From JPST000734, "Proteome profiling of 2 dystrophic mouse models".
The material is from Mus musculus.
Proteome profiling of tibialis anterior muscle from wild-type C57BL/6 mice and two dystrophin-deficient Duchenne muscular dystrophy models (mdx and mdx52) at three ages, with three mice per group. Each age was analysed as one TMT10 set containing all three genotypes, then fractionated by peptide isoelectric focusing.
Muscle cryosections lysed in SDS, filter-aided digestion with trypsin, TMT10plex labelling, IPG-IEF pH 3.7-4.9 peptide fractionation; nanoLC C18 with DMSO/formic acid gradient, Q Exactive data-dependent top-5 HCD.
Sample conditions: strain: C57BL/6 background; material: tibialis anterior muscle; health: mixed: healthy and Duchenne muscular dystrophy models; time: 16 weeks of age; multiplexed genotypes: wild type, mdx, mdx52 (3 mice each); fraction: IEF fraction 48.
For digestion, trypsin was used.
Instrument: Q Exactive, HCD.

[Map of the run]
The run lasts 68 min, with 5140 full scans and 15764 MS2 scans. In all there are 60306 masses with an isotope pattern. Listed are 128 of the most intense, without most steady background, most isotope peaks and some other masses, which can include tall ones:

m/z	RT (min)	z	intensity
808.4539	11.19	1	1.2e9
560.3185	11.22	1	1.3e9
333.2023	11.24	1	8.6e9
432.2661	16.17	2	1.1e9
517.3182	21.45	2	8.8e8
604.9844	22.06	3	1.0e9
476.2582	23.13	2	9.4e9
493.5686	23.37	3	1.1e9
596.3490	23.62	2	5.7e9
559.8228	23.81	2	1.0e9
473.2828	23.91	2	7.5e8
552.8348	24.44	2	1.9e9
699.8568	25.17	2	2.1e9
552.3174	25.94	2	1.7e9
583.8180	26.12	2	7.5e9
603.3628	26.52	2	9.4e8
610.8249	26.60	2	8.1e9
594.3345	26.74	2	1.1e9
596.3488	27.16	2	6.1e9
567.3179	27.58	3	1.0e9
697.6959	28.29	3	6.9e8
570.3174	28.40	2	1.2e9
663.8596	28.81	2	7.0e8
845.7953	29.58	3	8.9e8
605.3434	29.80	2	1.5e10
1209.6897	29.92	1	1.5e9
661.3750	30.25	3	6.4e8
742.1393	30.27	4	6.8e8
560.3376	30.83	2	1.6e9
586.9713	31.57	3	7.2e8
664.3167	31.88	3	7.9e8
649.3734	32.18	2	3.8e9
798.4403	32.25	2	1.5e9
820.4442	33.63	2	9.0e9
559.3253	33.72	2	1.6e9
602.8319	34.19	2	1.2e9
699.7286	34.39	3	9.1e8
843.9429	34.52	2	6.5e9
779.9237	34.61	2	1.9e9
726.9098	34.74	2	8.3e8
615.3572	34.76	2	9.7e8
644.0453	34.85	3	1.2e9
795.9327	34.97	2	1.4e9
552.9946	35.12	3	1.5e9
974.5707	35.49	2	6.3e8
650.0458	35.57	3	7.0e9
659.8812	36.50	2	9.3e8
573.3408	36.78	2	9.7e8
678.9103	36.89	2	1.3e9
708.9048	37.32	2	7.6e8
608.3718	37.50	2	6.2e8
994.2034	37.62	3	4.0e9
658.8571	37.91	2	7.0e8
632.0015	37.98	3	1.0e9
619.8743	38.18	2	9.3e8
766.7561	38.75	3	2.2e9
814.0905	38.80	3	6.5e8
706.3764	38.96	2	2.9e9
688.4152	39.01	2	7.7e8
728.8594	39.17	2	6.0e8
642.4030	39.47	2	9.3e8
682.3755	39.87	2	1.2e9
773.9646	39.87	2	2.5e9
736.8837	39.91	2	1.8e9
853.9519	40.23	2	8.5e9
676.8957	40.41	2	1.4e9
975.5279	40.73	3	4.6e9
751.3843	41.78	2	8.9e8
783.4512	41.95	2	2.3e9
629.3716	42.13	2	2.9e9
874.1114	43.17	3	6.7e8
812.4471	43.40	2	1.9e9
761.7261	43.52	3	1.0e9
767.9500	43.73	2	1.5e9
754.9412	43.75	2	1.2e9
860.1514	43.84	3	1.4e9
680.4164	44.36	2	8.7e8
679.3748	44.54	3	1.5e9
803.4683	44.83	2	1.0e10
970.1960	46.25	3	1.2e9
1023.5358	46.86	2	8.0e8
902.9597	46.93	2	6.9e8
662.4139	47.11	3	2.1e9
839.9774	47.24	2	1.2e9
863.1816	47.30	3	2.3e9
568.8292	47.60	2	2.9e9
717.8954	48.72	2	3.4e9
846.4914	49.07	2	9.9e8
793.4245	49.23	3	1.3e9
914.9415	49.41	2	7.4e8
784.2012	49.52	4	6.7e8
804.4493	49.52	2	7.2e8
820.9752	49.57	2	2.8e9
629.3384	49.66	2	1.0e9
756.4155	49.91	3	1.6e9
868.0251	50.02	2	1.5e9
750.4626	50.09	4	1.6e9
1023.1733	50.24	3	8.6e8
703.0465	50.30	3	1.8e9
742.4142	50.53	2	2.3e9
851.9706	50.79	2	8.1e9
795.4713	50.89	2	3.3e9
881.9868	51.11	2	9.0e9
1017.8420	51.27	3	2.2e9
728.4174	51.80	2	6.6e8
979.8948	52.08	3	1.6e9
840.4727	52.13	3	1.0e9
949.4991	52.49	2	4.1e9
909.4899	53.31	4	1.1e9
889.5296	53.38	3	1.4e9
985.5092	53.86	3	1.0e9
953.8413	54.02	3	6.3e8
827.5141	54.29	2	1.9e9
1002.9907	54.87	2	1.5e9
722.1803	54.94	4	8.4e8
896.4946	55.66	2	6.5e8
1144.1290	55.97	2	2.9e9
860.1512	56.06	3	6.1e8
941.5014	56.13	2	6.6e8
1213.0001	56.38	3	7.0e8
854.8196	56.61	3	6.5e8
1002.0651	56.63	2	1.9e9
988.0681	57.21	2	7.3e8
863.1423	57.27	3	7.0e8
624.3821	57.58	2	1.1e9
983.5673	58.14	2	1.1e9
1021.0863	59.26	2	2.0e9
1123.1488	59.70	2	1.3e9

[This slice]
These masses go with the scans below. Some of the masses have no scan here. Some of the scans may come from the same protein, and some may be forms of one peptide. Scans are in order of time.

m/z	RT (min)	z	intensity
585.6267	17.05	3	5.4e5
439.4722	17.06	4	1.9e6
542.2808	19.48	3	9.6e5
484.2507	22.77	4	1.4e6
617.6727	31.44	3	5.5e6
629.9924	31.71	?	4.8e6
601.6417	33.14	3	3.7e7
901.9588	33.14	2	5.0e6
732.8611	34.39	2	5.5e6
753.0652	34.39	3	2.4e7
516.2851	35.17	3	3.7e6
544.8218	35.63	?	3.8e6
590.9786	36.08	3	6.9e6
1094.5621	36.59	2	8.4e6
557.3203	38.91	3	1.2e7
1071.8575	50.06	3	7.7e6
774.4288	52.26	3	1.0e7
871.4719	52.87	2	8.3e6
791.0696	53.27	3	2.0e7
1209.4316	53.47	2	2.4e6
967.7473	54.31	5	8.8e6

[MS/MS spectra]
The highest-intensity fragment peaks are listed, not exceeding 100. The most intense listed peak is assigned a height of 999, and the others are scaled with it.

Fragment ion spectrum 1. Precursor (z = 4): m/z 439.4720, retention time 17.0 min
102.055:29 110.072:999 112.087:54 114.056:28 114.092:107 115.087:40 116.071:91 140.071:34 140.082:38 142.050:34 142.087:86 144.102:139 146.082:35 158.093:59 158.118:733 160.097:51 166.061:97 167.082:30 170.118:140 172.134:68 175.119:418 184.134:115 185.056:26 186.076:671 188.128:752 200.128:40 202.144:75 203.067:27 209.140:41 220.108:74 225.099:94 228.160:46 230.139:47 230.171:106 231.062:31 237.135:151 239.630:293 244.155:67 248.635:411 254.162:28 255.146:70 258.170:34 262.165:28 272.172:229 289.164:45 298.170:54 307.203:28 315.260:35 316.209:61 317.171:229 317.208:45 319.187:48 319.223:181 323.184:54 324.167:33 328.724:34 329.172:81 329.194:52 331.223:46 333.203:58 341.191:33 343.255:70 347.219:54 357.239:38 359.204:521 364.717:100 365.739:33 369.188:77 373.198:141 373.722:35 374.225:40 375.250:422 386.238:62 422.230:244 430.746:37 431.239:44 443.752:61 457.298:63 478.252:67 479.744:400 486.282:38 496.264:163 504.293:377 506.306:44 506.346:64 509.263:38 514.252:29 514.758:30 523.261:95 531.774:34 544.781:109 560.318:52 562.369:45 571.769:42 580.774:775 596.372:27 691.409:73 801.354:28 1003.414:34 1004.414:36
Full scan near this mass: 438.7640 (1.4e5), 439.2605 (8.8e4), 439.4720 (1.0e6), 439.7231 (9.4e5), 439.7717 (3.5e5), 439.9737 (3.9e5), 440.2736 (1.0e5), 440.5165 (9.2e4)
Peak annotations: 175.12: y1 +R | 272.17: y2 +P | 359.20: y3 +S | 496.26: y4 +H | 248.64: y4(2+) | 298.17: y5(2+) +V | 343.26: b1 +(+229.16)-L | 457.30: b2 +N | 307.20: b3(2+) +R | 364.72: b4(2+) +D | 422.23: b5(2+) +D | 479.74: b6(2+) +D | 523.26: b7(2+) +S | 580.77: b8(2+) +D | 158.09: y1-NH3 | 254.16: y2-H2O | 255.15: y2-NH3 | 341.19: y3-H2O | 478.25: y4-H2O | 239.63: y4-H2O(2+) | 289.16: y5-H2O(2+) | 596.37: b3-NH3 | 514.25: b7-H2O(2+) | 571.77: b8-H2O(2+) | 315.26: a1 | 185.06: int(DS-H2O) | 203.07: int(DS) | 209.14: int(VH-CO) | 225.10: int(HS) | 231.06: int(DD) | 237.14: int(VH) | 324.17: int(VHS) | 110.07: immonium H | 112.09: immonium R-NH3 | 230.17: whole tag | 514.76: b7-H2O(2+) isotope
Match: (+229.16)-LNRDDDSDVHSPR (99%)

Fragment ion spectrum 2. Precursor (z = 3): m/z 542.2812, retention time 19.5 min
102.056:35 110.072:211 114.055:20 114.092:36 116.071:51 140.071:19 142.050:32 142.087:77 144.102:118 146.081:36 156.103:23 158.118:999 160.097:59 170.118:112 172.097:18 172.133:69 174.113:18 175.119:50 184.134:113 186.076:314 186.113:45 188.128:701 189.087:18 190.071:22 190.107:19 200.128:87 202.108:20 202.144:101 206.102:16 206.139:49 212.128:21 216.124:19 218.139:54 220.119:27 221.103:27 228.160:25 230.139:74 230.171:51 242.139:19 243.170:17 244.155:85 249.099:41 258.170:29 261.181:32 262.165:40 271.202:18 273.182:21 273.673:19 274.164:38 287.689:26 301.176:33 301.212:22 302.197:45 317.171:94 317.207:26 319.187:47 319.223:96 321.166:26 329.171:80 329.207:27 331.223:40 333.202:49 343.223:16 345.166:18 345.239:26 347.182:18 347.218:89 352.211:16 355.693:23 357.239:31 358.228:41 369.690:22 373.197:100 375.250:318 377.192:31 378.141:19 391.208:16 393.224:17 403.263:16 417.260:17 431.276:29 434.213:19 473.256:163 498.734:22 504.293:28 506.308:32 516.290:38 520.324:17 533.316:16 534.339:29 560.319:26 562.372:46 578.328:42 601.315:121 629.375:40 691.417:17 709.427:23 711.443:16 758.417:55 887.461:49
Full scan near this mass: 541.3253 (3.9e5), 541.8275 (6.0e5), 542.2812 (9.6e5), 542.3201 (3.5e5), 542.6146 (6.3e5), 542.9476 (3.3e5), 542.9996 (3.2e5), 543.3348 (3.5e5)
Peak annotations: 175.12: y1 +R | 516.29: y4 +QNV | 629.38: y5 +L | 758.42: y6 +E | 887.46: y7 +E | 358.23: b1 +(+229.16)-Q | 473.26: b2 +N(+0.98) | 601.32: b3 +Q | 369.69: b4(2+) +H | 434.21: b5(2+) +E | 498.73: b6(2+) +E | 102.06: immonium E | 110.07: immonium H | 230.17: whole tag
Match: (+229.16)-QN(+0.98)QHEELQNVR (85%)

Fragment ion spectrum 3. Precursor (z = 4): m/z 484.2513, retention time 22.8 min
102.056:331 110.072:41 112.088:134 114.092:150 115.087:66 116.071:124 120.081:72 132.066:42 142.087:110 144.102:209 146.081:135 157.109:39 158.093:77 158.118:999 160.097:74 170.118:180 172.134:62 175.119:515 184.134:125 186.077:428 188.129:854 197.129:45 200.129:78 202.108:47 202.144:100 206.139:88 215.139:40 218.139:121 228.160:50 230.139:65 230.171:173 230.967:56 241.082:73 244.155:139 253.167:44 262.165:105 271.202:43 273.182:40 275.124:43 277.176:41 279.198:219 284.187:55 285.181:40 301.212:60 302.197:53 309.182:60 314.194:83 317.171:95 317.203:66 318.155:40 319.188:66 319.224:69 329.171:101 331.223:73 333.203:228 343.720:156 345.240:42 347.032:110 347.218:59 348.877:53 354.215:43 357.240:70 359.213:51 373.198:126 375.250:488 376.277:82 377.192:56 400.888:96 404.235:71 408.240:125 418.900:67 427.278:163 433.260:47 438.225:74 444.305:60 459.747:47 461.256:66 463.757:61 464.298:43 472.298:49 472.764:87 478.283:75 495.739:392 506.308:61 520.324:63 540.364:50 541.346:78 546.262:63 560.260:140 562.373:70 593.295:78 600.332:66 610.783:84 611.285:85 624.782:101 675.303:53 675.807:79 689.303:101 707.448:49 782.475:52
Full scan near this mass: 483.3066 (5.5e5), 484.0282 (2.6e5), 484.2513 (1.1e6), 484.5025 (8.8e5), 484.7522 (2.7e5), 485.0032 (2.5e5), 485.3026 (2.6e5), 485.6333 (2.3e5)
Peak annotations: 175.12: y1 +R | 331.22: y2 +R | 444.31: y3 +L | 279.20: y4(2+) +L | 343.72: y5(2+) +E | 408.24: y6(2+) +E | 472.76: y7(2+) +E | 317.20: b1 +(+229.16)-S | 404.24: b2 +S | 461.26: b3 +G | 309.18: b4(2+) +R | 438.23: b6(2+) +EE | 495.74: b7(2+) +D | 560.26: b8(2+) +E | 624.78: b9(2+) +E | 689.30: b10(2+) +E | 157.11: y1-H2O | 158.09: y1-NH3 | 314.19: y2-NH3 | 427.28: y3-NH3 | 540.36: y4-NH3 | 463.76: y7-H2O(2+) | 600.33: b4-NH3 | 433.26: a3 | 102.06: immonium E | 112.09: immonium R-NH3 | 230.17: whole tag
Match: (+229.16)-SSGREEDEEELLRR (99%)

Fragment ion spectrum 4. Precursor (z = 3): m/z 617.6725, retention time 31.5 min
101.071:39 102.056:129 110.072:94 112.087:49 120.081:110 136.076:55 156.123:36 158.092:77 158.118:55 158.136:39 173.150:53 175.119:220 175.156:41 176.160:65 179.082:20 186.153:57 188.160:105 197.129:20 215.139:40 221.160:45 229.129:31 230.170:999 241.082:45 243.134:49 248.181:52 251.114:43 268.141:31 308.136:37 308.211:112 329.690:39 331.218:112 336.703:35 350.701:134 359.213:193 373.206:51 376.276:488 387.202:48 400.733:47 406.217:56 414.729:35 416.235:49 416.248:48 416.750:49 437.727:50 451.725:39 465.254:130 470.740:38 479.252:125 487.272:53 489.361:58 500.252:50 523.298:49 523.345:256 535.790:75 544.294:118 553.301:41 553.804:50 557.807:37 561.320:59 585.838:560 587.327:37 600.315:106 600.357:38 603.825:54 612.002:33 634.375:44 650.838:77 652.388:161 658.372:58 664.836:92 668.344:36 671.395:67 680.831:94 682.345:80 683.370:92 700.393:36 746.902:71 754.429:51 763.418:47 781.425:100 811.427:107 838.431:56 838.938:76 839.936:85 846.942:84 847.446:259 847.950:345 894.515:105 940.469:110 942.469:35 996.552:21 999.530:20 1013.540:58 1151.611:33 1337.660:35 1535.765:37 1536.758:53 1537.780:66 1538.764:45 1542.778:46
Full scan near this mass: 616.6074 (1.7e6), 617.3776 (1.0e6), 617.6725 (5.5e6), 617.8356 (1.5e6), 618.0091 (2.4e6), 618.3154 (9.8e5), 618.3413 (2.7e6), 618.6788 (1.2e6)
Peak annotations: 376.28: y1 +K(+229.16) | 523.35: y2 +F | 652.39: y3 +E | 781.43: y4 +E | 894.52: y5 +L | 1151.61: y7 +QE | 746.90: y10(2+) +GQR | 359.21: b1 +(+229.16)-E | 416.24: b2 +G | 544.29: b3 +Q | 700.39: b4 +R | 350.70: b4(2+) | 414.73: b5(2+) +Q | 479.25: b6(2+) +E | 535.79: b7(2+) +L | 600.32: b8(2+) +E | 664.84: b9(2+) +E | 634.38: y3-H2O | 763.42: y4-H2O | 683.37: b4-NH3 | 811.43: b5-NH3 | 406.22: b5-NH3(2+) | 940.47: b6-NH3 | 470.74: b6-NH3(2+) | 331.22: a1 | 612.00: precursor-NH3(3+) | 101.07: immonium Q | 102.06: immonium E | 112.09: immonium R-NH3 | 120.08: immonium F | 230.17: whole tag
Match: (+229.16)-EGQRQELEEFK(+229.16) (99%)

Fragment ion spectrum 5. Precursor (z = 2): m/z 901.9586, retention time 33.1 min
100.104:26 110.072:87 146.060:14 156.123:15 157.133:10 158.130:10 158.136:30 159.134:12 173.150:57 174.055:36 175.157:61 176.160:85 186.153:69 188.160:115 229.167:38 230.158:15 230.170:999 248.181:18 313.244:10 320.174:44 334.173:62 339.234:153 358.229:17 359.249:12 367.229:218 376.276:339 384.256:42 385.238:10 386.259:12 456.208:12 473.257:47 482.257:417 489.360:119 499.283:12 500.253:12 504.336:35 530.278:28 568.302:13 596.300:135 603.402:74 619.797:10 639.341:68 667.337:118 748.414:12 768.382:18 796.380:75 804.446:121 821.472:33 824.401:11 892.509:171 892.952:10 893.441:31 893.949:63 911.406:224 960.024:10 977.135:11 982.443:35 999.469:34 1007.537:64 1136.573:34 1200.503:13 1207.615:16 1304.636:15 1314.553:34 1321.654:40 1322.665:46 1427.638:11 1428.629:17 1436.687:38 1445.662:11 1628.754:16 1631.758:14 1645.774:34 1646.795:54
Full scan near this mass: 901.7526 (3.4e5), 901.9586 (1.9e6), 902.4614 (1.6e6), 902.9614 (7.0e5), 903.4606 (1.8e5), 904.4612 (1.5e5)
Peak annotations: 376.28: y1 +K(+229.16) | 489.36: y2 +L | 603.40: y3 +N | 821.47: y4 +W(+31.99) | 892.51: y5 +A | 1007.54: y6 +D | 1136.57: y7 +E | 1207.62: y8 +A | 1321.65: y9 +N | 1436.69: y10 +D | 367.23: b1 +(+229.16)-H | 482.26: b2 +D | 596.30: b3 +N | 667.34: b4 +A | 796.38: b5 +E | 911.41: b6 +D | 456.21: b6(2+) | 982.44: b7 +A | 1200.50: b8 +W(+31.99) | 1314.55: b9 +N | 1427.64: b10 +L | 359.25: y1-NH3 | 804.45: y4-NH3 | 1304.64: y9-NH3 | 339.23: a1 | 568.30: a3 | 639.34: a4 | 768.38: a5 | 892.95: precursor-H2O(2+) | 893.44: precursor-NH3(2+) | 110.07: immonium H | 230.17: whole tag | 893.95: precursor-NH3(2+) isotope | 1322.67: y9 isotope | 1428.63: b10 isotope
Match: (+229.16)-HDNAEDAW(+31.99)NLK(+229.16) (90%)

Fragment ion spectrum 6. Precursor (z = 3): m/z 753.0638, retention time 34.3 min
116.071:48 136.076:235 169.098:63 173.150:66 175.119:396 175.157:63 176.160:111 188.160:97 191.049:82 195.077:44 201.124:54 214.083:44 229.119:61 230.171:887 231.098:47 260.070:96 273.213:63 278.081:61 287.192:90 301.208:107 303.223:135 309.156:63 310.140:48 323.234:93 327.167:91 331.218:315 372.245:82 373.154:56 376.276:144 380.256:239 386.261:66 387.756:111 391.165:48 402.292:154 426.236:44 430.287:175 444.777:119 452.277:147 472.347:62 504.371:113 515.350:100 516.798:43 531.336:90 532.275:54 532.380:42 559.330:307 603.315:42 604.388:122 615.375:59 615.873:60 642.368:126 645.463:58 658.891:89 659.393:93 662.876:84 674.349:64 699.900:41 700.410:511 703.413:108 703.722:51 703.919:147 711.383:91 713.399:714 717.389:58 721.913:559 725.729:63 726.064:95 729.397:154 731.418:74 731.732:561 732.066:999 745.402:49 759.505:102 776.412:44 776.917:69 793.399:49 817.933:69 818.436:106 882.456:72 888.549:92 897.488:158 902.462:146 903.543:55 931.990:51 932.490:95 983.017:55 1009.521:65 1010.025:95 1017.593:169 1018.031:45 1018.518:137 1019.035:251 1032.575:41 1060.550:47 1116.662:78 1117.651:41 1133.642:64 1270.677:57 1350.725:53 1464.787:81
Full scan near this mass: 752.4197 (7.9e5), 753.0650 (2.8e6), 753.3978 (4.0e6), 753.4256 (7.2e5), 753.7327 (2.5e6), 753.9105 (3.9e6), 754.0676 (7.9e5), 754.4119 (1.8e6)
Peak annotations: 175.12: y1 +R | 532.38: y2 +K(+229.16) | 645.46: y3 +L | 323.23: y3(2+) | 387.76: y4(2+) +E | 903.54: y5 +E | 452.28: y5(2+) | 516.80: y6(2+) +E | 1133.64: y7 +T | 1464.79: y10 +PAY | 776.41: y11(2+) +S | 331.22: b1 +(+229.16)-T | 430.29: b2 +V | 559.33: b3 +E | 793.40: b5 +M(+15.99)S | 515.35: y2-NH3 | 1350.73: y9-NH3 | 642.37: b4-CH4SO | 729.40: b5-CH4SO | 897.49: b7-CH4SO | 1060.55: b8-CH4SO | 303.22: a1 | 402.29: a2 | 531.34: a3 | 731.73: precursor-CH4SO(3+) | 136.08: immonium Y | 230.17: whole tag | 732.07: precursor-CH4SO(3+) isotope | 776.92: y11(2+) isotope
Match: (+229.16)-TVEM(+15.99)SPAYTEEELK(+229.16)R (99%)

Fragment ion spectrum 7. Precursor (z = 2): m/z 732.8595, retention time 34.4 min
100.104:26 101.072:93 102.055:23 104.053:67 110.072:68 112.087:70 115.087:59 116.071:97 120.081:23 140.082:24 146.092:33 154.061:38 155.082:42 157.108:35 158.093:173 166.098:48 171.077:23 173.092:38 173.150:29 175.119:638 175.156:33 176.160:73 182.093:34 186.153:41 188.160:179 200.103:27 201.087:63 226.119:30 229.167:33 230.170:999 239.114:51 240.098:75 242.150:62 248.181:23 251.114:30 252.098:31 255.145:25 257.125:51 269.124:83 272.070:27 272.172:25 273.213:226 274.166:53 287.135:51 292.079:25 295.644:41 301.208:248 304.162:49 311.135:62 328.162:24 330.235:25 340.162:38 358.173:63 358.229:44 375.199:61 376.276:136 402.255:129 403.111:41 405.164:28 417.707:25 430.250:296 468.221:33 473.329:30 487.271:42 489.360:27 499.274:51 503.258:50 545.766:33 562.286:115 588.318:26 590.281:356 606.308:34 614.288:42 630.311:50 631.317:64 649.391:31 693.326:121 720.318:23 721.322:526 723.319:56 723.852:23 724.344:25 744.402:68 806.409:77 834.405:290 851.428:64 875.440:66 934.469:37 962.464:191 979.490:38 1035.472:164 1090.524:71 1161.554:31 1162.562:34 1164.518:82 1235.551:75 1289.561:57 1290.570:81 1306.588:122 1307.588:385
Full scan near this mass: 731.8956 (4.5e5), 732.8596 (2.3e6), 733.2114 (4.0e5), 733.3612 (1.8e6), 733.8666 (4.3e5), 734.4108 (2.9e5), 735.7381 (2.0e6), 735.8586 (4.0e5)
Peak annotations: 175.12: y1 +R | 304.16: y2 +E | 375.20: y3 +A | 503.26: y4 +Q | 631.32: y5 +Q | 744.40: y6 +L | 875.44: y7 +M | 1035.47: y8 +C(+57.02) | 1164.52: y9 +E | 301.21: b1 +(+229.16)-A | 430.25: b2 +E | 590.28: b3 +C(+57.02) | 721.32: b4 +M | 834.41: b5 +L | 962.46: b6 +Q | 1090.52: b7 +Q | 1161.55: b8 +A | 157.11: y1-H2O | 158.09: y1-NH3 | 287.14: y2-NH3 | 358.17: y3-NH3 | 614.29: y5-NH3 | 273.21: a1 | 402.26: a2 | 562.29: a3 | 693.33: a4 | 806.41: a5 | 934.47: a6 | 723.85: precursor-H2O(2+) | 724.34: precursor-NH3(2+) | 173.09: int(AE-CO) | 200.10: int(QA) | 201.09: int(AE) | 242.15: int(LQ) | 257.13: int(QQ) | 292.08: int(C(+57.02)M) | 328.16: int(QQA) | 405.16: int(C(+57.02)ML) | 101.07: immonium Q | 102.06: immonium E | 104.05: immonium M | 112.09: immonium R-NH3 | 230.17: whole tag | 1162.56: b8 isotope
Match: (+229.16)-AEC(+57.02)MLQQAER (99%)

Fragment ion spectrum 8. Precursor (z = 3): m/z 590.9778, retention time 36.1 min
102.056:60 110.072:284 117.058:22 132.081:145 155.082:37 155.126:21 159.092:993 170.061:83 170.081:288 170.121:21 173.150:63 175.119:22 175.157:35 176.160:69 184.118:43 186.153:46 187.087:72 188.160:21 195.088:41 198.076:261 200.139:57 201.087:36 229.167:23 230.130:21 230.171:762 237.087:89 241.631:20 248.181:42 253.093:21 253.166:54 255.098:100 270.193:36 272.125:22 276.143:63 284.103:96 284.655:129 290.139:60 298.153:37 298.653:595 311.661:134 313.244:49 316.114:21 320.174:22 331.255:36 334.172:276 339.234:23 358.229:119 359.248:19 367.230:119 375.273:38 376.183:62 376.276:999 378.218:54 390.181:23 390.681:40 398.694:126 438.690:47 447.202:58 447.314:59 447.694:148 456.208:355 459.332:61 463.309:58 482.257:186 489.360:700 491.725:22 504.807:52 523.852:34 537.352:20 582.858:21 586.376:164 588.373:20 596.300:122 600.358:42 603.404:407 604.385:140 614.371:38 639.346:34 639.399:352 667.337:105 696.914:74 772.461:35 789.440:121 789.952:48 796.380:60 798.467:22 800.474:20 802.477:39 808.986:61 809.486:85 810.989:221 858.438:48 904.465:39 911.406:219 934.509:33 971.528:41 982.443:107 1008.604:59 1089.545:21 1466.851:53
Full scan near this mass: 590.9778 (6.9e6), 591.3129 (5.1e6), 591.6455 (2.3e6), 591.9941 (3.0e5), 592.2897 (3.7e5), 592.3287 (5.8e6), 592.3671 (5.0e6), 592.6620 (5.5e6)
Against scan 5, this peptide measures about 31.99 Da lighter. Recurring here: scan 5's b4, b5, b6, b6(2+), b7, y1, y2 and y3.
Peak annotations: 376.28: y1 +K(+229.16) | 489.36: y2 +L | 603.40: y3 +N | 367.23: b1 +(+229.16)-H | 184.12: b1(2+) | 482.26: b2 +D | 241.63: b2(2+) | 596.30: b3 +N | 298.65: b3(2+) | 667.34: b4 +A | 334.17: b4(2+) | 796.38: b5 +E | 398.69: b5(2+) | 911.41: b6 +D | 456.21: b6(2+) | 982.44: b7 +A | 491.73: b7(2+) | 359.25: y1-NH3 | 586.38: y3-NH3 | 772.46: y4-NH3 | 290.14: b3-NH3(2+) | 390.18: b5-NH3(2+) | 447.20: b6-H2O(2+) | 447.69: b6-NH3(2+) | 339.23: a1 | 639.35: a4 | 201.09: int(AE) | 316.11: int(AED) | 102.06: immonium E | 110.07: immonium H | 159.09: immonium W | 230.17: whole tag
Match: (+229.16)-HDNAEDAWNLK(+229.16) (99%)

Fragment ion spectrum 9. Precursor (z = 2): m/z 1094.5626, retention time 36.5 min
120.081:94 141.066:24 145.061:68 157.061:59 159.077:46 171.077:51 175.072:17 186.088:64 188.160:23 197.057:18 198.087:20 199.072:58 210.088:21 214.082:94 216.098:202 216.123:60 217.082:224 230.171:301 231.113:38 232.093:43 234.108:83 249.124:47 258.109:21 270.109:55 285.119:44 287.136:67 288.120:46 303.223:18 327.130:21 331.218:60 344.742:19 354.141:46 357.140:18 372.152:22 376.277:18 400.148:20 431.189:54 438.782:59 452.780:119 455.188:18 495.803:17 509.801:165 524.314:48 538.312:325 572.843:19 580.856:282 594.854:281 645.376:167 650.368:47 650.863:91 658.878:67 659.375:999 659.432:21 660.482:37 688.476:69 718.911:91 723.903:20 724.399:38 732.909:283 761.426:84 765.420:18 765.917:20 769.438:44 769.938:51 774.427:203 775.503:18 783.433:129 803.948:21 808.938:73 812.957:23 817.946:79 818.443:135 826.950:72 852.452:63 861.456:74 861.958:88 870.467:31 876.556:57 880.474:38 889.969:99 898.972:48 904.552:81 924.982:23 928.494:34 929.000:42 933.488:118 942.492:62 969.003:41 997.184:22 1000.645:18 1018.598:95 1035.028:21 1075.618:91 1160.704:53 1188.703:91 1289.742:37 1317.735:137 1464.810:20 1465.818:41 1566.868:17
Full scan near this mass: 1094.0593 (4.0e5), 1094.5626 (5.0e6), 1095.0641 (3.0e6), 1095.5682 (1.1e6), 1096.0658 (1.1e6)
Peak annotations: 234.11: y2 +NT | 331.22: b1 +(+229.16)-T | 688.48: b2 +K(+229.16) | 775.50: b3 +S | 904.55: b4 +E | 1018.60: b5 +N | 1075.62: b6 +G | 1188.70: b7 +L | 1317.74: b8 +E | 659.38: b8(2+) | 1464.81: b9 +F | 732.91: b9(2+) | 783.43: b10(2+) +T | 826.95: b11(2+) +S | 870.47: b12(2+) +S | 898.97: b13(2+) +G | 942.49: b14(2+) +S | 1035.03: b16(2+) +AN | 216.10: y2-H2O | 217.08: y2-NH3 | 287.14: y3-H2O | 288.12: y3-NH3 | 431.19: y5-H2O | 650.37: b8-H2O(2+) | 650.86: b8-NH3(2+) | 723.90: b9-H2O(2+) | 724.40: b9-NH3(2+) | 774.43: b10-H2O(2+) | 817.95: b11-H2O(2+) | 818.44: b11-NH3(2+) | 861.46: b12-H2O(2+) | 861.96: b12-NH3(2+) | 889.97: b13-H2O(2+) | 933.49: b14-H2O(2+) | 969.00: b15-H2O(2+) | 303.22: a1 | 660.48: a2 | 876.56: a4 | 1160.70: a7 | 1289.74: a8 | 141.07: int(SA-H2O) | 145.06: int(SG) | 157.06: int(SS-H2O) | 159.08: int(SA) | 175.07: int(SS) | 186.09: int(AN) | 214.08: int(SSG-H2O) | 231.11: int(FT-H2O) | 232.09: int(SSG) | 249.12: int(FT) | 120.08: immonium F | 230.17: whole tag
Match: (+229.16)-TK(+229.16)SENGLEFTSSGSANT (99%)

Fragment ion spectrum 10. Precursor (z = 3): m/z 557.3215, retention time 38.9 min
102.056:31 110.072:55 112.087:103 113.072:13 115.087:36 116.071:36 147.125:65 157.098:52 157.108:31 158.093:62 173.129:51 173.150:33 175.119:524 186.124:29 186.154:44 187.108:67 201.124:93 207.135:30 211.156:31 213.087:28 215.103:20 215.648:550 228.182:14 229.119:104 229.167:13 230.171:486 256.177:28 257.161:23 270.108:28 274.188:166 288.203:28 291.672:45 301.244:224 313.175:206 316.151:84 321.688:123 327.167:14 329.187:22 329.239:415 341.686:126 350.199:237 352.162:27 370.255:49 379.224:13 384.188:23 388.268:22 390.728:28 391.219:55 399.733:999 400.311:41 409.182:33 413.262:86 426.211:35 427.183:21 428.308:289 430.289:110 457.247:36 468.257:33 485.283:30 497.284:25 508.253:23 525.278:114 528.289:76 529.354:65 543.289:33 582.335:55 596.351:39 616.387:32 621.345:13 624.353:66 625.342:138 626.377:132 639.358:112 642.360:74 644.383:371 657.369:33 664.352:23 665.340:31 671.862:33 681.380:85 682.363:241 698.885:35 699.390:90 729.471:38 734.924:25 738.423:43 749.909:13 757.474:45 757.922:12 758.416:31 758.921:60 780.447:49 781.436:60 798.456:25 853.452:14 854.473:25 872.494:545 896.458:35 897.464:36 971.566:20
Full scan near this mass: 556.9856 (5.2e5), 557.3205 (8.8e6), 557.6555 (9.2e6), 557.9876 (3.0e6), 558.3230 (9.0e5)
Peak annotations: 175.12: y1 +R | 274.19: y2 +V | 430.29: y3 +R | 215.65: y3(2+) | 321.69: y5(2+) +PD | 699.39: y6 +G | 350.20: y6(2+) | 798.46: y7 +V | 399.73: y7(2+) | 457.25: y8(2+) +D | 329.24: b1 +(+229.16)-V | 428.31: b2 +V | 644.38: b4 +ES | 757.47: b5 +L | 872.49: b6 +D | 971.57: b7 +V | 698.89: b11(2+) | 157.11: y1-H2O | 158.09: y1-NH3 | 256.18: y2-H2O | 257.16: y2-NH3 | 413.26: y3-NH3 | 207.14: y3-NH3(2+) | 528.29: y4-NH3 | 624.35: y5-H2O | 625.34: y5-NH3 | 313.18: y5-NH3(2+) | 681.38: y6-H2O | 682.36: y6-NH3 | 341.69: y6-NH3(2+) | 780.45: y7-H2O | 781.44: y7-NH3 | 390.73: y7-H2O(2+) | 391.22: y7-NH3(2+) | 896.46: y8-NH3 | 626.38: b4-H2O | 301.24: a1 | 400.31: a2 | 529.35: a3 | 616.39: a4 | 729.47: a5 | 157.10: int(VG) | 173.13: int(SL-CO) | 187.11: int(DV-CO) | 201.12: int(SL) | 213.09: int(PD) | 215.10: int(DV) | 229.12: int(VE) | 270.11: int(GPD) | 316.15: int(VES) | 426.21: int(GPDR) | 468.26: int(PDRV) | 102.06: immonium E | 112.09: immonium R-NH3 | 230.17: whole tag | 897.46: y8-NH3 isotope
Match: (+229.16)-VVESLDVGPDRVR (99%)

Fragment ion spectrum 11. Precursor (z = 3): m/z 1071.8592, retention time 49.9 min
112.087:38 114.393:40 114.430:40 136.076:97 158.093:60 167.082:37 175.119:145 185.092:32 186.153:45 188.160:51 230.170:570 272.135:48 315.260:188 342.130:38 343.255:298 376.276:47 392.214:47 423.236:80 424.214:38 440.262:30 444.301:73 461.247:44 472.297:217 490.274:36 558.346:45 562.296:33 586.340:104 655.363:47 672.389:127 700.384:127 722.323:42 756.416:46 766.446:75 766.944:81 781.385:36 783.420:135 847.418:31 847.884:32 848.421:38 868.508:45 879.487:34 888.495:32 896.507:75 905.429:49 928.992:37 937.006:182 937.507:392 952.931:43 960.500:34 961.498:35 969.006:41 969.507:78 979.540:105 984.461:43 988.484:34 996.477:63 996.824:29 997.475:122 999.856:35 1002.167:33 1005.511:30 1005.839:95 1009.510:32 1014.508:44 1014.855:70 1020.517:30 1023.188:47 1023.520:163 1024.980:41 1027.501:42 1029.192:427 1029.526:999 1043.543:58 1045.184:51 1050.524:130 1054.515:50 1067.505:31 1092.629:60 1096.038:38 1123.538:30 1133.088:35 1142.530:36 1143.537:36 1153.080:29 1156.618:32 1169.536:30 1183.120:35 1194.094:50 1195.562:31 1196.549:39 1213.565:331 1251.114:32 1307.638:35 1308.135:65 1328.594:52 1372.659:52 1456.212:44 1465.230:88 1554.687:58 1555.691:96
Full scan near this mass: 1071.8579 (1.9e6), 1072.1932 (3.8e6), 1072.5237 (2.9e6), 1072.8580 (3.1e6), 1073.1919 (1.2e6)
Peak annotations: 175.12: y1 +R | 461.25: y4 +ATN | 562.30: y5 +T | 722.32: y6 +C(+57.02) | 984.46: y8 +YV | 1142.53: y10 +GT | 1213.57: y11 +A | 1328.59: y12 +D | 1554.69: y14 +PE | 905.43: y16(2+) +VR | 997.48: y18(2+) +PS | 343.26: b1 +(+229.16)-L | 472.30: b2 +E | 586.34: b3 +N | 700.38: b4 +N | 847.42: b5 +M(+15.99) | 960.50: b6 +L | 158.09: y1-NH3 | 272.14: y2-NH3 | 1195.56: y11-H2O | 1196.55: y11-NH3 | 783.42: b5-CH4SO | 896.51: b6-CH4SO | 1043.54: b7-CH4SO | 1156.62: b8-CH4SO | 315.26: a1 | 444.30: a2 | 558.35: a3 | 672.39: a4 | 1050.52: precursor-CH4SO(3+) | 342.13: int(PED) | 440.26: int(PSVR) | 112.09: immonium R-NH3 | 136.08: immonium Y | 230.17: whole tag | 961.50: b6 isotope | 1143.54: y10 isotope | 1555.69: y14 isotope
Match: (+229.16)-LENNM(+15.99)LM(+15.99)LPSVRPEDAGTYVC(+57.02)TATNR (99%)

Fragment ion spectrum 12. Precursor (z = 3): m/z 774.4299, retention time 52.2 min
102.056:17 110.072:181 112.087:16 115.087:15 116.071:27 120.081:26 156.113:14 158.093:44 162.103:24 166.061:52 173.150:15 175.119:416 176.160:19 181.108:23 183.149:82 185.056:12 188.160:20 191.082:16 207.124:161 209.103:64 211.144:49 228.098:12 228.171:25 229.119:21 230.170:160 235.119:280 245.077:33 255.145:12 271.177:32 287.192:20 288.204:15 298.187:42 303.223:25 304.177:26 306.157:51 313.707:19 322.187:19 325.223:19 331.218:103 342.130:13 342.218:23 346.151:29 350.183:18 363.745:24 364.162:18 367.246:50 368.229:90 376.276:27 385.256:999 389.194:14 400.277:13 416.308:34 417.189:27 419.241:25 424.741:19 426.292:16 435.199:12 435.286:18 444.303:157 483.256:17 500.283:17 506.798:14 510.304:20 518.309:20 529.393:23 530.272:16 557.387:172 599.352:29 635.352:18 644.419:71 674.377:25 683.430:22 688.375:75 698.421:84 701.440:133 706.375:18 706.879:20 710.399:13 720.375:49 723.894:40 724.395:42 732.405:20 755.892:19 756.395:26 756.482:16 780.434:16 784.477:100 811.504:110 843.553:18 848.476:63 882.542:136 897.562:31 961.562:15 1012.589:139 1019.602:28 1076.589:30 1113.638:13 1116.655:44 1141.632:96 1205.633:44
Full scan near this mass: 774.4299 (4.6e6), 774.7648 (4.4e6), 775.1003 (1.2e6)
Peak annotations: 175.12: y1 +R | 288.20: y2 +L | 385.26: y3 +P | 500.28: y4 +D | 599.35: y5 +V | 698.42: y6 +V | 811.50: y7 +I | 882.54: y8 +A | 1019.60: y9 +H | 510.30: y9(2+) | 1116.66: y10 +P | 331.22: b1 +(+229.16)-T | 444.30: b2 +L | 557.39: b3 +I | 644.42: b4 +S | 701.44: b5 +G | 848.48: b6 +M(+15.99) | 961.56: b7 +I | 1076.59: b8 +D | 1205.63: b9 +E | 720.38: b11(2+) +PH | 755.89: b12(2+) +A | 158.09: y1-NH3 | 271.18: y2-NH3 | 367.25: y3-H2O | 368.23: y3-NH3 | 483.26: y4-NH3 | 426.29: b2-H2O | 683.43: b5-H2O | 784.48: b6-CH4SO | 897.56: b7-CH4SO | 1012.59: b8-CH4SO | 1141.63: b9-CH4SO | 303.22: a1 | 416.31: a2 | 529.39: a3 | 181.11: int(HA-CO) | 183.15: int(PL-CO) | 207.12: int(PH-CO) | 209.10: int(HA) | 211.14: int(PL) | 229.12: int(ID) | 235.12: int(PH) | 245.08: int(DE) | 306.16: int(PHA) | 322.19: int(HAI) | 342.13: int(DEP) | 346.15: int(EPH-H2O) | 364.16: int(EPH) | 419.24: int(PHAI) | 435.20: int(EPHA) | 518.31: int(PHAIV) | 102.06: immonium E | 110.07: immonium H | 112.09: immonium R-NH3 | 230.17: whole tag | 756.40: b12(2+) isotope
Match: (+229.16)-TLISGM(+15.99)IDEPHAIVVDPLR (99%)

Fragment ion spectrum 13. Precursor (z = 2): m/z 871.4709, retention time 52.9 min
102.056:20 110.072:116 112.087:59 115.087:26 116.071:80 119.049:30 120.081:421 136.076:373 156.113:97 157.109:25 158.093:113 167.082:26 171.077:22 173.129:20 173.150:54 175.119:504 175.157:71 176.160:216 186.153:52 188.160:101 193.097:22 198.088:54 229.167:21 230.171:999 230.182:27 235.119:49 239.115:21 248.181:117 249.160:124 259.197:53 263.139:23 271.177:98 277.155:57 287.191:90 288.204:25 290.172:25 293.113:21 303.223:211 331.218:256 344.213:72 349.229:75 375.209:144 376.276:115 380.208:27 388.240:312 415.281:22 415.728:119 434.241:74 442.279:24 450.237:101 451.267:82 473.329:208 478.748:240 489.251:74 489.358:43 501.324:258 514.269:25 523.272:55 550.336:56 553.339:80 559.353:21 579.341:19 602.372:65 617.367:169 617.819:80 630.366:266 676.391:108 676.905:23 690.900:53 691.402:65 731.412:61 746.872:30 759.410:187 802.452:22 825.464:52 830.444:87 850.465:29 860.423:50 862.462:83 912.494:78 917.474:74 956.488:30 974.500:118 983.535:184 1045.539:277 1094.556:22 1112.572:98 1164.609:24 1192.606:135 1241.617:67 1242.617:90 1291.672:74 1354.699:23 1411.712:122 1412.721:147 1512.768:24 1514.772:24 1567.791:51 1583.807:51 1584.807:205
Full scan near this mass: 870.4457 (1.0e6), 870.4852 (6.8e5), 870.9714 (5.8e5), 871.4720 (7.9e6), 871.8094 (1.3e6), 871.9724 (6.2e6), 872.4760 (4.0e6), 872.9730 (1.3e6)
Peak annotations: 175.12: y1 +R | 288.20: y2 +L | 451.27: y3 +Y | 550.34: y4 +V | 825.46: y7 +GAF | 912.49: y8 +S | 983.54: y9 +A | 1112.57: y10 +E | 1241.62: y11 +E | 1354.70: y12 +I | 1411.71: y13 +G | 331.22: b1 +(+229.16)-T | 388.24: b2 +G | 501.32: b3 +I | 630.37: b4 +E | 759.41: b5 +E | 830.44: b6 +A | 917.47: b7 +S | 974.50: b8 +G | 1045.54: b9 +A | 1192.61: b10 +F | 1291.67: b11 +V | 157.11: y1-H2O | 158.09: y1-NH3 | 271.18: y2-NH3 | 434.24: y3-NH3 | 1094.56: y10-H2O | 956.49: b8-H2O | 303.22: a1 | 473.33: a3 | 602.37: a4 | 731.41: a5 | 802.45: a6 | 1164.61: a10 | 862.46: precursor-H2O(2+) | 249.16: int(YL-CO) | 263.14: int(VY) | 277.16: int(YL) | 102.06: immonium E | 112.09: immonium R-NH3 | 120.08: immonium F | 136.08: immonium Y | 230.17: whole tag | 1242.62: y11 isotope | 1412.72: y13 isotope
Match: (+229.16)-TGIEEASGAFVYLR (99%)

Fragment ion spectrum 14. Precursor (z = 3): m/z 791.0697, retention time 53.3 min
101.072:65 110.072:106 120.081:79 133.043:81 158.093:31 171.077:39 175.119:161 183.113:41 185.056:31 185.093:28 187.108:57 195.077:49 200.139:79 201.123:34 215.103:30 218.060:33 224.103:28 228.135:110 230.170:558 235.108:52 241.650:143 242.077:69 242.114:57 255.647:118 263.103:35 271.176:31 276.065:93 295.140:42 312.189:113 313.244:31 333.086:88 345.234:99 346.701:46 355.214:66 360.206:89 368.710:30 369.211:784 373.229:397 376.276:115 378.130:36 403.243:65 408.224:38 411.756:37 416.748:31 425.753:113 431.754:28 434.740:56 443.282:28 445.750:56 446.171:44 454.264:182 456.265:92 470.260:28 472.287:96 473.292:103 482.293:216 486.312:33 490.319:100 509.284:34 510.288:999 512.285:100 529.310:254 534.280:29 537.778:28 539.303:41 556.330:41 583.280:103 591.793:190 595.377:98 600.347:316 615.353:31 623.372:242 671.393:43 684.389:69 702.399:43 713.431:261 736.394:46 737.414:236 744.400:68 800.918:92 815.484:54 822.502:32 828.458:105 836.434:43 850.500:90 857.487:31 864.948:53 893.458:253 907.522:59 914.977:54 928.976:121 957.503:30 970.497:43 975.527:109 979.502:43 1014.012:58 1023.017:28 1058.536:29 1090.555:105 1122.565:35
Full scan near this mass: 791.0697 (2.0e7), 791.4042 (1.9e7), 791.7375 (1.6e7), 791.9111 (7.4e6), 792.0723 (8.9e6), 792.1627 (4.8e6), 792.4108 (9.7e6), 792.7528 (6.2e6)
Peak annotations: 175.12: y1 +R | 472.29: y4 +PSI | 529.31: y5 +G | 600.35: y6 +A | 713.43: y7 +I | 828.46: y8 +D | 975.53: y9 +F | 1090.56: y10 +D | 373.23: b1 +(+229.16)-E(+14.02) | 510.29: b2 +H | 255.65: b2(2+) | 623.37: b3 +I | 312.19: b3(2+) | 737.41: b4 +N | 369.21: b4(2+) | 850.50: b5 +L | 425.75: b5(2+) | 907.52: b6 +G | 454.26: b6(2+) | 534.28: b7(2+) +C(+57.02) | 591.79: b8(2+) +D | 158.09: y1-NH3 | 271.18: y2-NH3 | 228.14: y4-NH3(2+) | 512.29: y5-NH3 | 360.21: b4-H2O(2+) | 416.75: b5-H2O(2+) | 445.75: b6-NH3(2+) | 583.28: b8-NH3(2+) | 345.23: a1 | 482.29: a2 | 595.38: a3 | 822.50: a5 | 183.11: int(SI-H2O) | 185.09: int(PS) | 187.11: int(DV-CO) | 201.12: int(SI) | 215.10: int(DV) | 218.06: int(GC(+57.02)) | 224.10: int(GPS-H2O) | 235.11: int(DF-CO) | 242.11: int(GPS) | 263.10: int(DF) | 276.07: int(C(+57.02)D) | 333.09: int(GC(+57.02)D) | 378.13: int(DFD) | 446.17: int(LGC(+57.02)D) | 110.07: immonium H | 120.08: immonium F | 133.04: immonium C(cam) | 230.17: whole tag
Match: (+229.16)-E(+14.02)HINLGC(+57.02)DVDFDIAGPSIR (90%)

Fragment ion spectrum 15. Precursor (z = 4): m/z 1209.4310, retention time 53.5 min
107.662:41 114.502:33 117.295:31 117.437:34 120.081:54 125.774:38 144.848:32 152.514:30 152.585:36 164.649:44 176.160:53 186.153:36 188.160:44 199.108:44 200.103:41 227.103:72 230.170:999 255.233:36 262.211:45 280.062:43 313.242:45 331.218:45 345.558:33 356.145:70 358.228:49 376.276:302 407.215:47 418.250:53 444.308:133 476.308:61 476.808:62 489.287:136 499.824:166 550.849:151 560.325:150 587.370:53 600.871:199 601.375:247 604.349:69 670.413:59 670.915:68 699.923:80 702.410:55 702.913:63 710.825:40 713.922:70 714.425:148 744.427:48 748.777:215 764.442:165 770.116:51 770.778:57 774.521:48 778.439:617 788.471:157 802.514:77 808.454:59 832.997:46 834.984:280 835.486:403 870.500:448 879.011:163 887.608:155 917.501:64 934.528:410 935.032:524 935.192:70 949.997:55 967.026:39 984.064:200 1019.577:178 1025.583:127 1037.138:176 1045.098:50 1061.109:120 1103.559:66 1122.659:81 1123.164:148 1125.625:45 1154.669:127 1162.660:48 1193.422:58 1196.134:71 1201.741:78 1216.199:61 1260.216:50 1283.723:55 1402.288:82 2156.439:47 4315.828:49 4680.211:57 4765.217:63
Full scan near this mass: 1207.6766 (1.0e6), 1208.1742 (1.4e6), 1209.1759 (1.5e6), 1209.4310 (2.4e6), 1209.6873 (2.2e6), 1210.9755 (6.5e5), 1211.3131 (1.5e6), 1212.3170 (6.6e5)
Peak annotations: 376.28: y1 +K(+229.16) | 476.31: y4(2+) +AM(+15.99)K(+229.16) | 1154.67: y15(2+) | 770.12: y15(3+) | 808.45: y16(3+) +N(+0.98) | 358.23: b1 +(+229.16)-Q | 802.51: b3 +SK(+229.16) | 499.82: b5(2+) +PV | 600.87: b7(2+) +TT | 713.92: b9(2+) +PE | 778.44: b10(2+) +E | 834.98: b11(2+) +I | 870.50: b12(2+) +A | 934.53: b13(2+) +Q | 984.06: b14(2+) +V | 1019.58: b15(2+) +A | 887.61: y4-CH4SO | 444.31: y4-CH4SO(2+) | 1122.66: y15-CH4SO(2+) | 1061.11: b16-H2O(2+) | 774.52: a3 | 356.15: int(PEE) | 230.17: whole tag | 476.81: y4(2+) isotope | 601.38: b7(2+) isotope | 714.43: b9(2+) isotope | 835.49: b11(2+) isotope | 935.03: b13(2+) isotope | 1123.16: y15-CH4SO(2+) isotope
Match: (+229.16)-QSK(+229.16)PVTTPEEIAQVATISAN(+0.98)GDK(+229.16)DIGNIISDAM(+15.99)K(+229.16)K(+229.16) as its M+2 isotope (80%); (+229.16)-QSK(+229.16)PVTTPEEIAQVATISANGDK(+229.16)DIGN(+0.98)IISDAM(+15.99)K(+229.16)K(+229.16) as its M+2 isotope (5%)

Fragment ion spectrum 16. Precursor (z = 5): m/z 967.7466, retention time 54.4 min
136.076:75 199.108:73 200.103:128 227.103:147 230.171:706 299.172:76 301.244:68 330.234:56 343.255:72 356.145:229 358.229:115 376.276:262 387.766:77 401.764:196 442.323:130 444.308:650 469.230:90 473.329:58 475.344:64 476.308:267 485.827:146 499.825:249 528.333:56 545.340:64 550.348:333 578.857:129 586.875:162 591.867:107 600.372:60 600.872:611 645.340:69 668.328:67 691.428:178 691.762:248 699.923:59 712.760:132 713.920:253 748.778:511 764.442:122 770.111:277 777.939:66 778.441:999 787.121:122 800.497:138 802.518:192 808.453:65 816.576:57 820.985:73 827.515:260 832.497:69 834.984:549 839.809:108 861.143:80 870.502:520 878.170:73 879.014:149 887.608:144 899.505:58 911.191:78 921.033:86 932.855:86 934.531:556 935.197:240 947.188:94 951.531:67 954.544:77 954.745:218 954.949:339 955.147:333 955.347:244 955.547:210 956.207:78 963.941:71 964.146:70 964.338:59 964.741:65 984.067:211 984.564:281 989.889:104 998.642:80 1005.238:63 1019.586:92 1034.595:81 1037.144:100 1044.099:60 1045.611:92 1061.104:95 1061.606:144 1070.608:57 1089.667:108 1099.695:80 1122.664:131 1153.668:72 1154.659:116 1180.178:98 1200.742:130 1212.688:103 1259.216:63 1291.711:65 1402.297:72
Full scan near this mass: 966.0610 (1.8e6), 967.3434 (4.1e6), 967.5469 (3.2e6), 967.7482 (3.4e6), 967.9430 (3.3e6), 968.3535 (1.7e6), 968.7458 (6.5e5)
Peak annotations: 376.28: y1 +K(+229.16) | 476.31: y4(2+) +AM(+15.99)K(+229.16) | 1153.67: y6 +SD | 832.50: y11(2+) | 712.76: y13(3+) +K(+229.16)D | 1154.66: y15(2+) +GD | 770.11: y15(3+) | 808.45: y16(3+) +N(+0.98) | 861.14: y18(3+) +SA | 956.21: y21(3+) +ATI | 358.23: b1 +(+229.16)-Q | 802.52: b3 +SK(+229.16) | 401.76: b3(2+) | 998.64: b5 +PV | 499.83: b5(2+) | 1099.70: b6 +T | 550.35: b6(2+) | 1200.74: b7 +T | 600.87: b7(2+) | 713.92: b9(2+) +PE | 778.44: b10(2+) +E | 834.98: b11(2+) +I | 870.50: b12(2+) +A | 934.53: b13(2+) +Q | 984.07: b14(2+) +V | 1019.59: b15(2+) +A | 1291.71: b21(2+) | 816.58: y3-CH4SO | 887.61: y4-CH4SO | 444.31: y4-CH4SO(2+) | 1089.67: y6-CH4SO | 800.50: y11-CH4SO(2+) | 1122.66: y15-CH4SO(2+) | 591.87: b7-H2O(2+) | 1061.10: b16-H2O(2+) | 330.23: a1 | 954.54: precursor-CH4SO(5+) | 963.94: precursor-NH3(5+) | 199.11: int(TP) | 200.10: int(AQ) | 227.10: int(PE) | 299.17: int(AQV) | 356.15: int(PEE) | 469.23: int(PEEI) | 645.34: int(N(+0.98)GDK(+229.16)) | 668.33: int(PEEIAQ) | 230.17: whole tag | 954.75: precursor-CH4SO(5+) isotope | 954.95: precursor-CH4SO(5+) 2nd isotope | 955.15: precursor-CH4SO(5+) 3rd isotope | 964.15: precursor-NH3(5+) isotope | 964.34: precursor-NH3(5+) 2nd isotope | 984.56: b14(2+) isotope | 1061.61: b16-H2O(2+) isotope
Match: (+229.16)-QSK(+229.16)PVTTPEEIAQVATISAN(+0.98)GDK(+229.16)DIGNIISDAM(+15.99)K(+229.16)K(+229.16) as its M+2 isotope (90%)

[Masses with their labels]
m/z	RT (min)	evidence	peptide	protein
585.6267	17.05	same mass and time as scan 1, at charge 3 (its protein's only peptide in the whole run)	(+229.16)-LNRDDDSDVHSPR	Sorbs1 (rests on one peptide)
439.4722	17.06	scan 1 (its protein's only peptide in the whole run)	(+229.16)-LNRDDDSDVHSPR	Sorbs1 (rests on one peptide)
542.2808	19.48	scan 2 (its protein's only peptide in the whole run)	(+229.16)-QN(+0.98)QHEELQNVR	Atl2 (rests on one peptide)
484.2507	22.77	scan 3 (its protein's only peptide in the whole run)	(+229.16)-SSGREEDEEELLRR	Ablim1 (rests on one peptide)
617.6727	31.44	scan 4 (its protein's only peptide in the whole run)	(+229.16)-EGQRQELEEFK(+229.16)	Pet100 (rests on one peptide)
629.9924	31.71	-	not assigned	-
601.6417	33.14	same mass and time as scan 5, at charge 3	(+229.16)-HDNAEDAW(+31.99)NLK(+229.16)	Lrpprc
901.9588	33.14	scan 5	(+229.16)-HDNAEDAW(+31.99)NLK(+229.16)	Lrpprc
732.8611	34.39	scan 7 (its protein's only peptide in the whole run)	(+229.16)-AEC(+57.02)MLQQAER	Lcp1 (rests on one peptide)
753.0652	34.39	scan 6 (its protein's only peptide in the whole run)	(+229.16)-TVEM(+15.99)SPAYTEEELK(+229.16)R	Nucb1 (rests on one peptide)
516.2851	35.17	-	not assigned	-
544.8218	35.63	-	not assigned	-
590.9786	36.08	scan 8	(+229.16)-HDNAEDAWNLK(+229.16)	Lrpprc
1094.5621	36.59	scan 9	(+229.16)-TK(+229.16)SENGLEFTSSGSANT	Vdac1
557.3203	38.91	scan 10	(+229.16)-VVESLDVGPDRVR	Col6a3
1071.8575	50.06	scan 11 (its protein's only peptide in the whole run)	(+229.16)-LENNM(+15.99)LM(+15.99)LPSVRPEDAGTYVC(+57.02)TATNR	Hspg2 (rests on one peptide)
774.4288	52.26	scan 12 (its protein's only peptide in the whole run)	(+229.16)-TLISGM(+15.99)IDEPHAIVVDPLR	Lrp1 (rests on one peptide)
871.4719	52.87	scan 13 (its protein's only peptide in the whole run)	(+229.16)-TGIEEASGAFVYLR	Ptpn6 (rests on one peptide)
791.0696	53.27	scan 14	(+229.16)-E(+14.02)HINLGC(+57.02)DVDFDIAGPSIR	Vdac1
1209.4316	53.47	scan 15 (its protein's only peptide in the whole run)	(+229.16)-QSK(+229.16)PVTTPEEIAQVATISAN(+0.98)GDK(+229.16)DIGNIISDAM(+15.99)K(+229.16)K(+229.16) as its M+2 isotope (uncertain)	Hspd1 (rests on one peptide)
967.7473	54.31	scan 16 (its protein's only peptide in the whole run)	(+229.16)-QSK(+229.16)PVTTPEEIAQVATISAN(+0.98)GDK(+229.16)DIGNIISDAM(+15.99)K(+229.16)K(+229.16) as its M+2 isotope	Hspd1 (rests on one peptide)

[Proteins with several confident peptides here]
- Scans 9 and 14: 2 peptides of Non-selective voltage-gated ion channel VDAC1 (Vdac1, Q60932). These scans cover residues 46-62 and 134-152 of its 296 residues.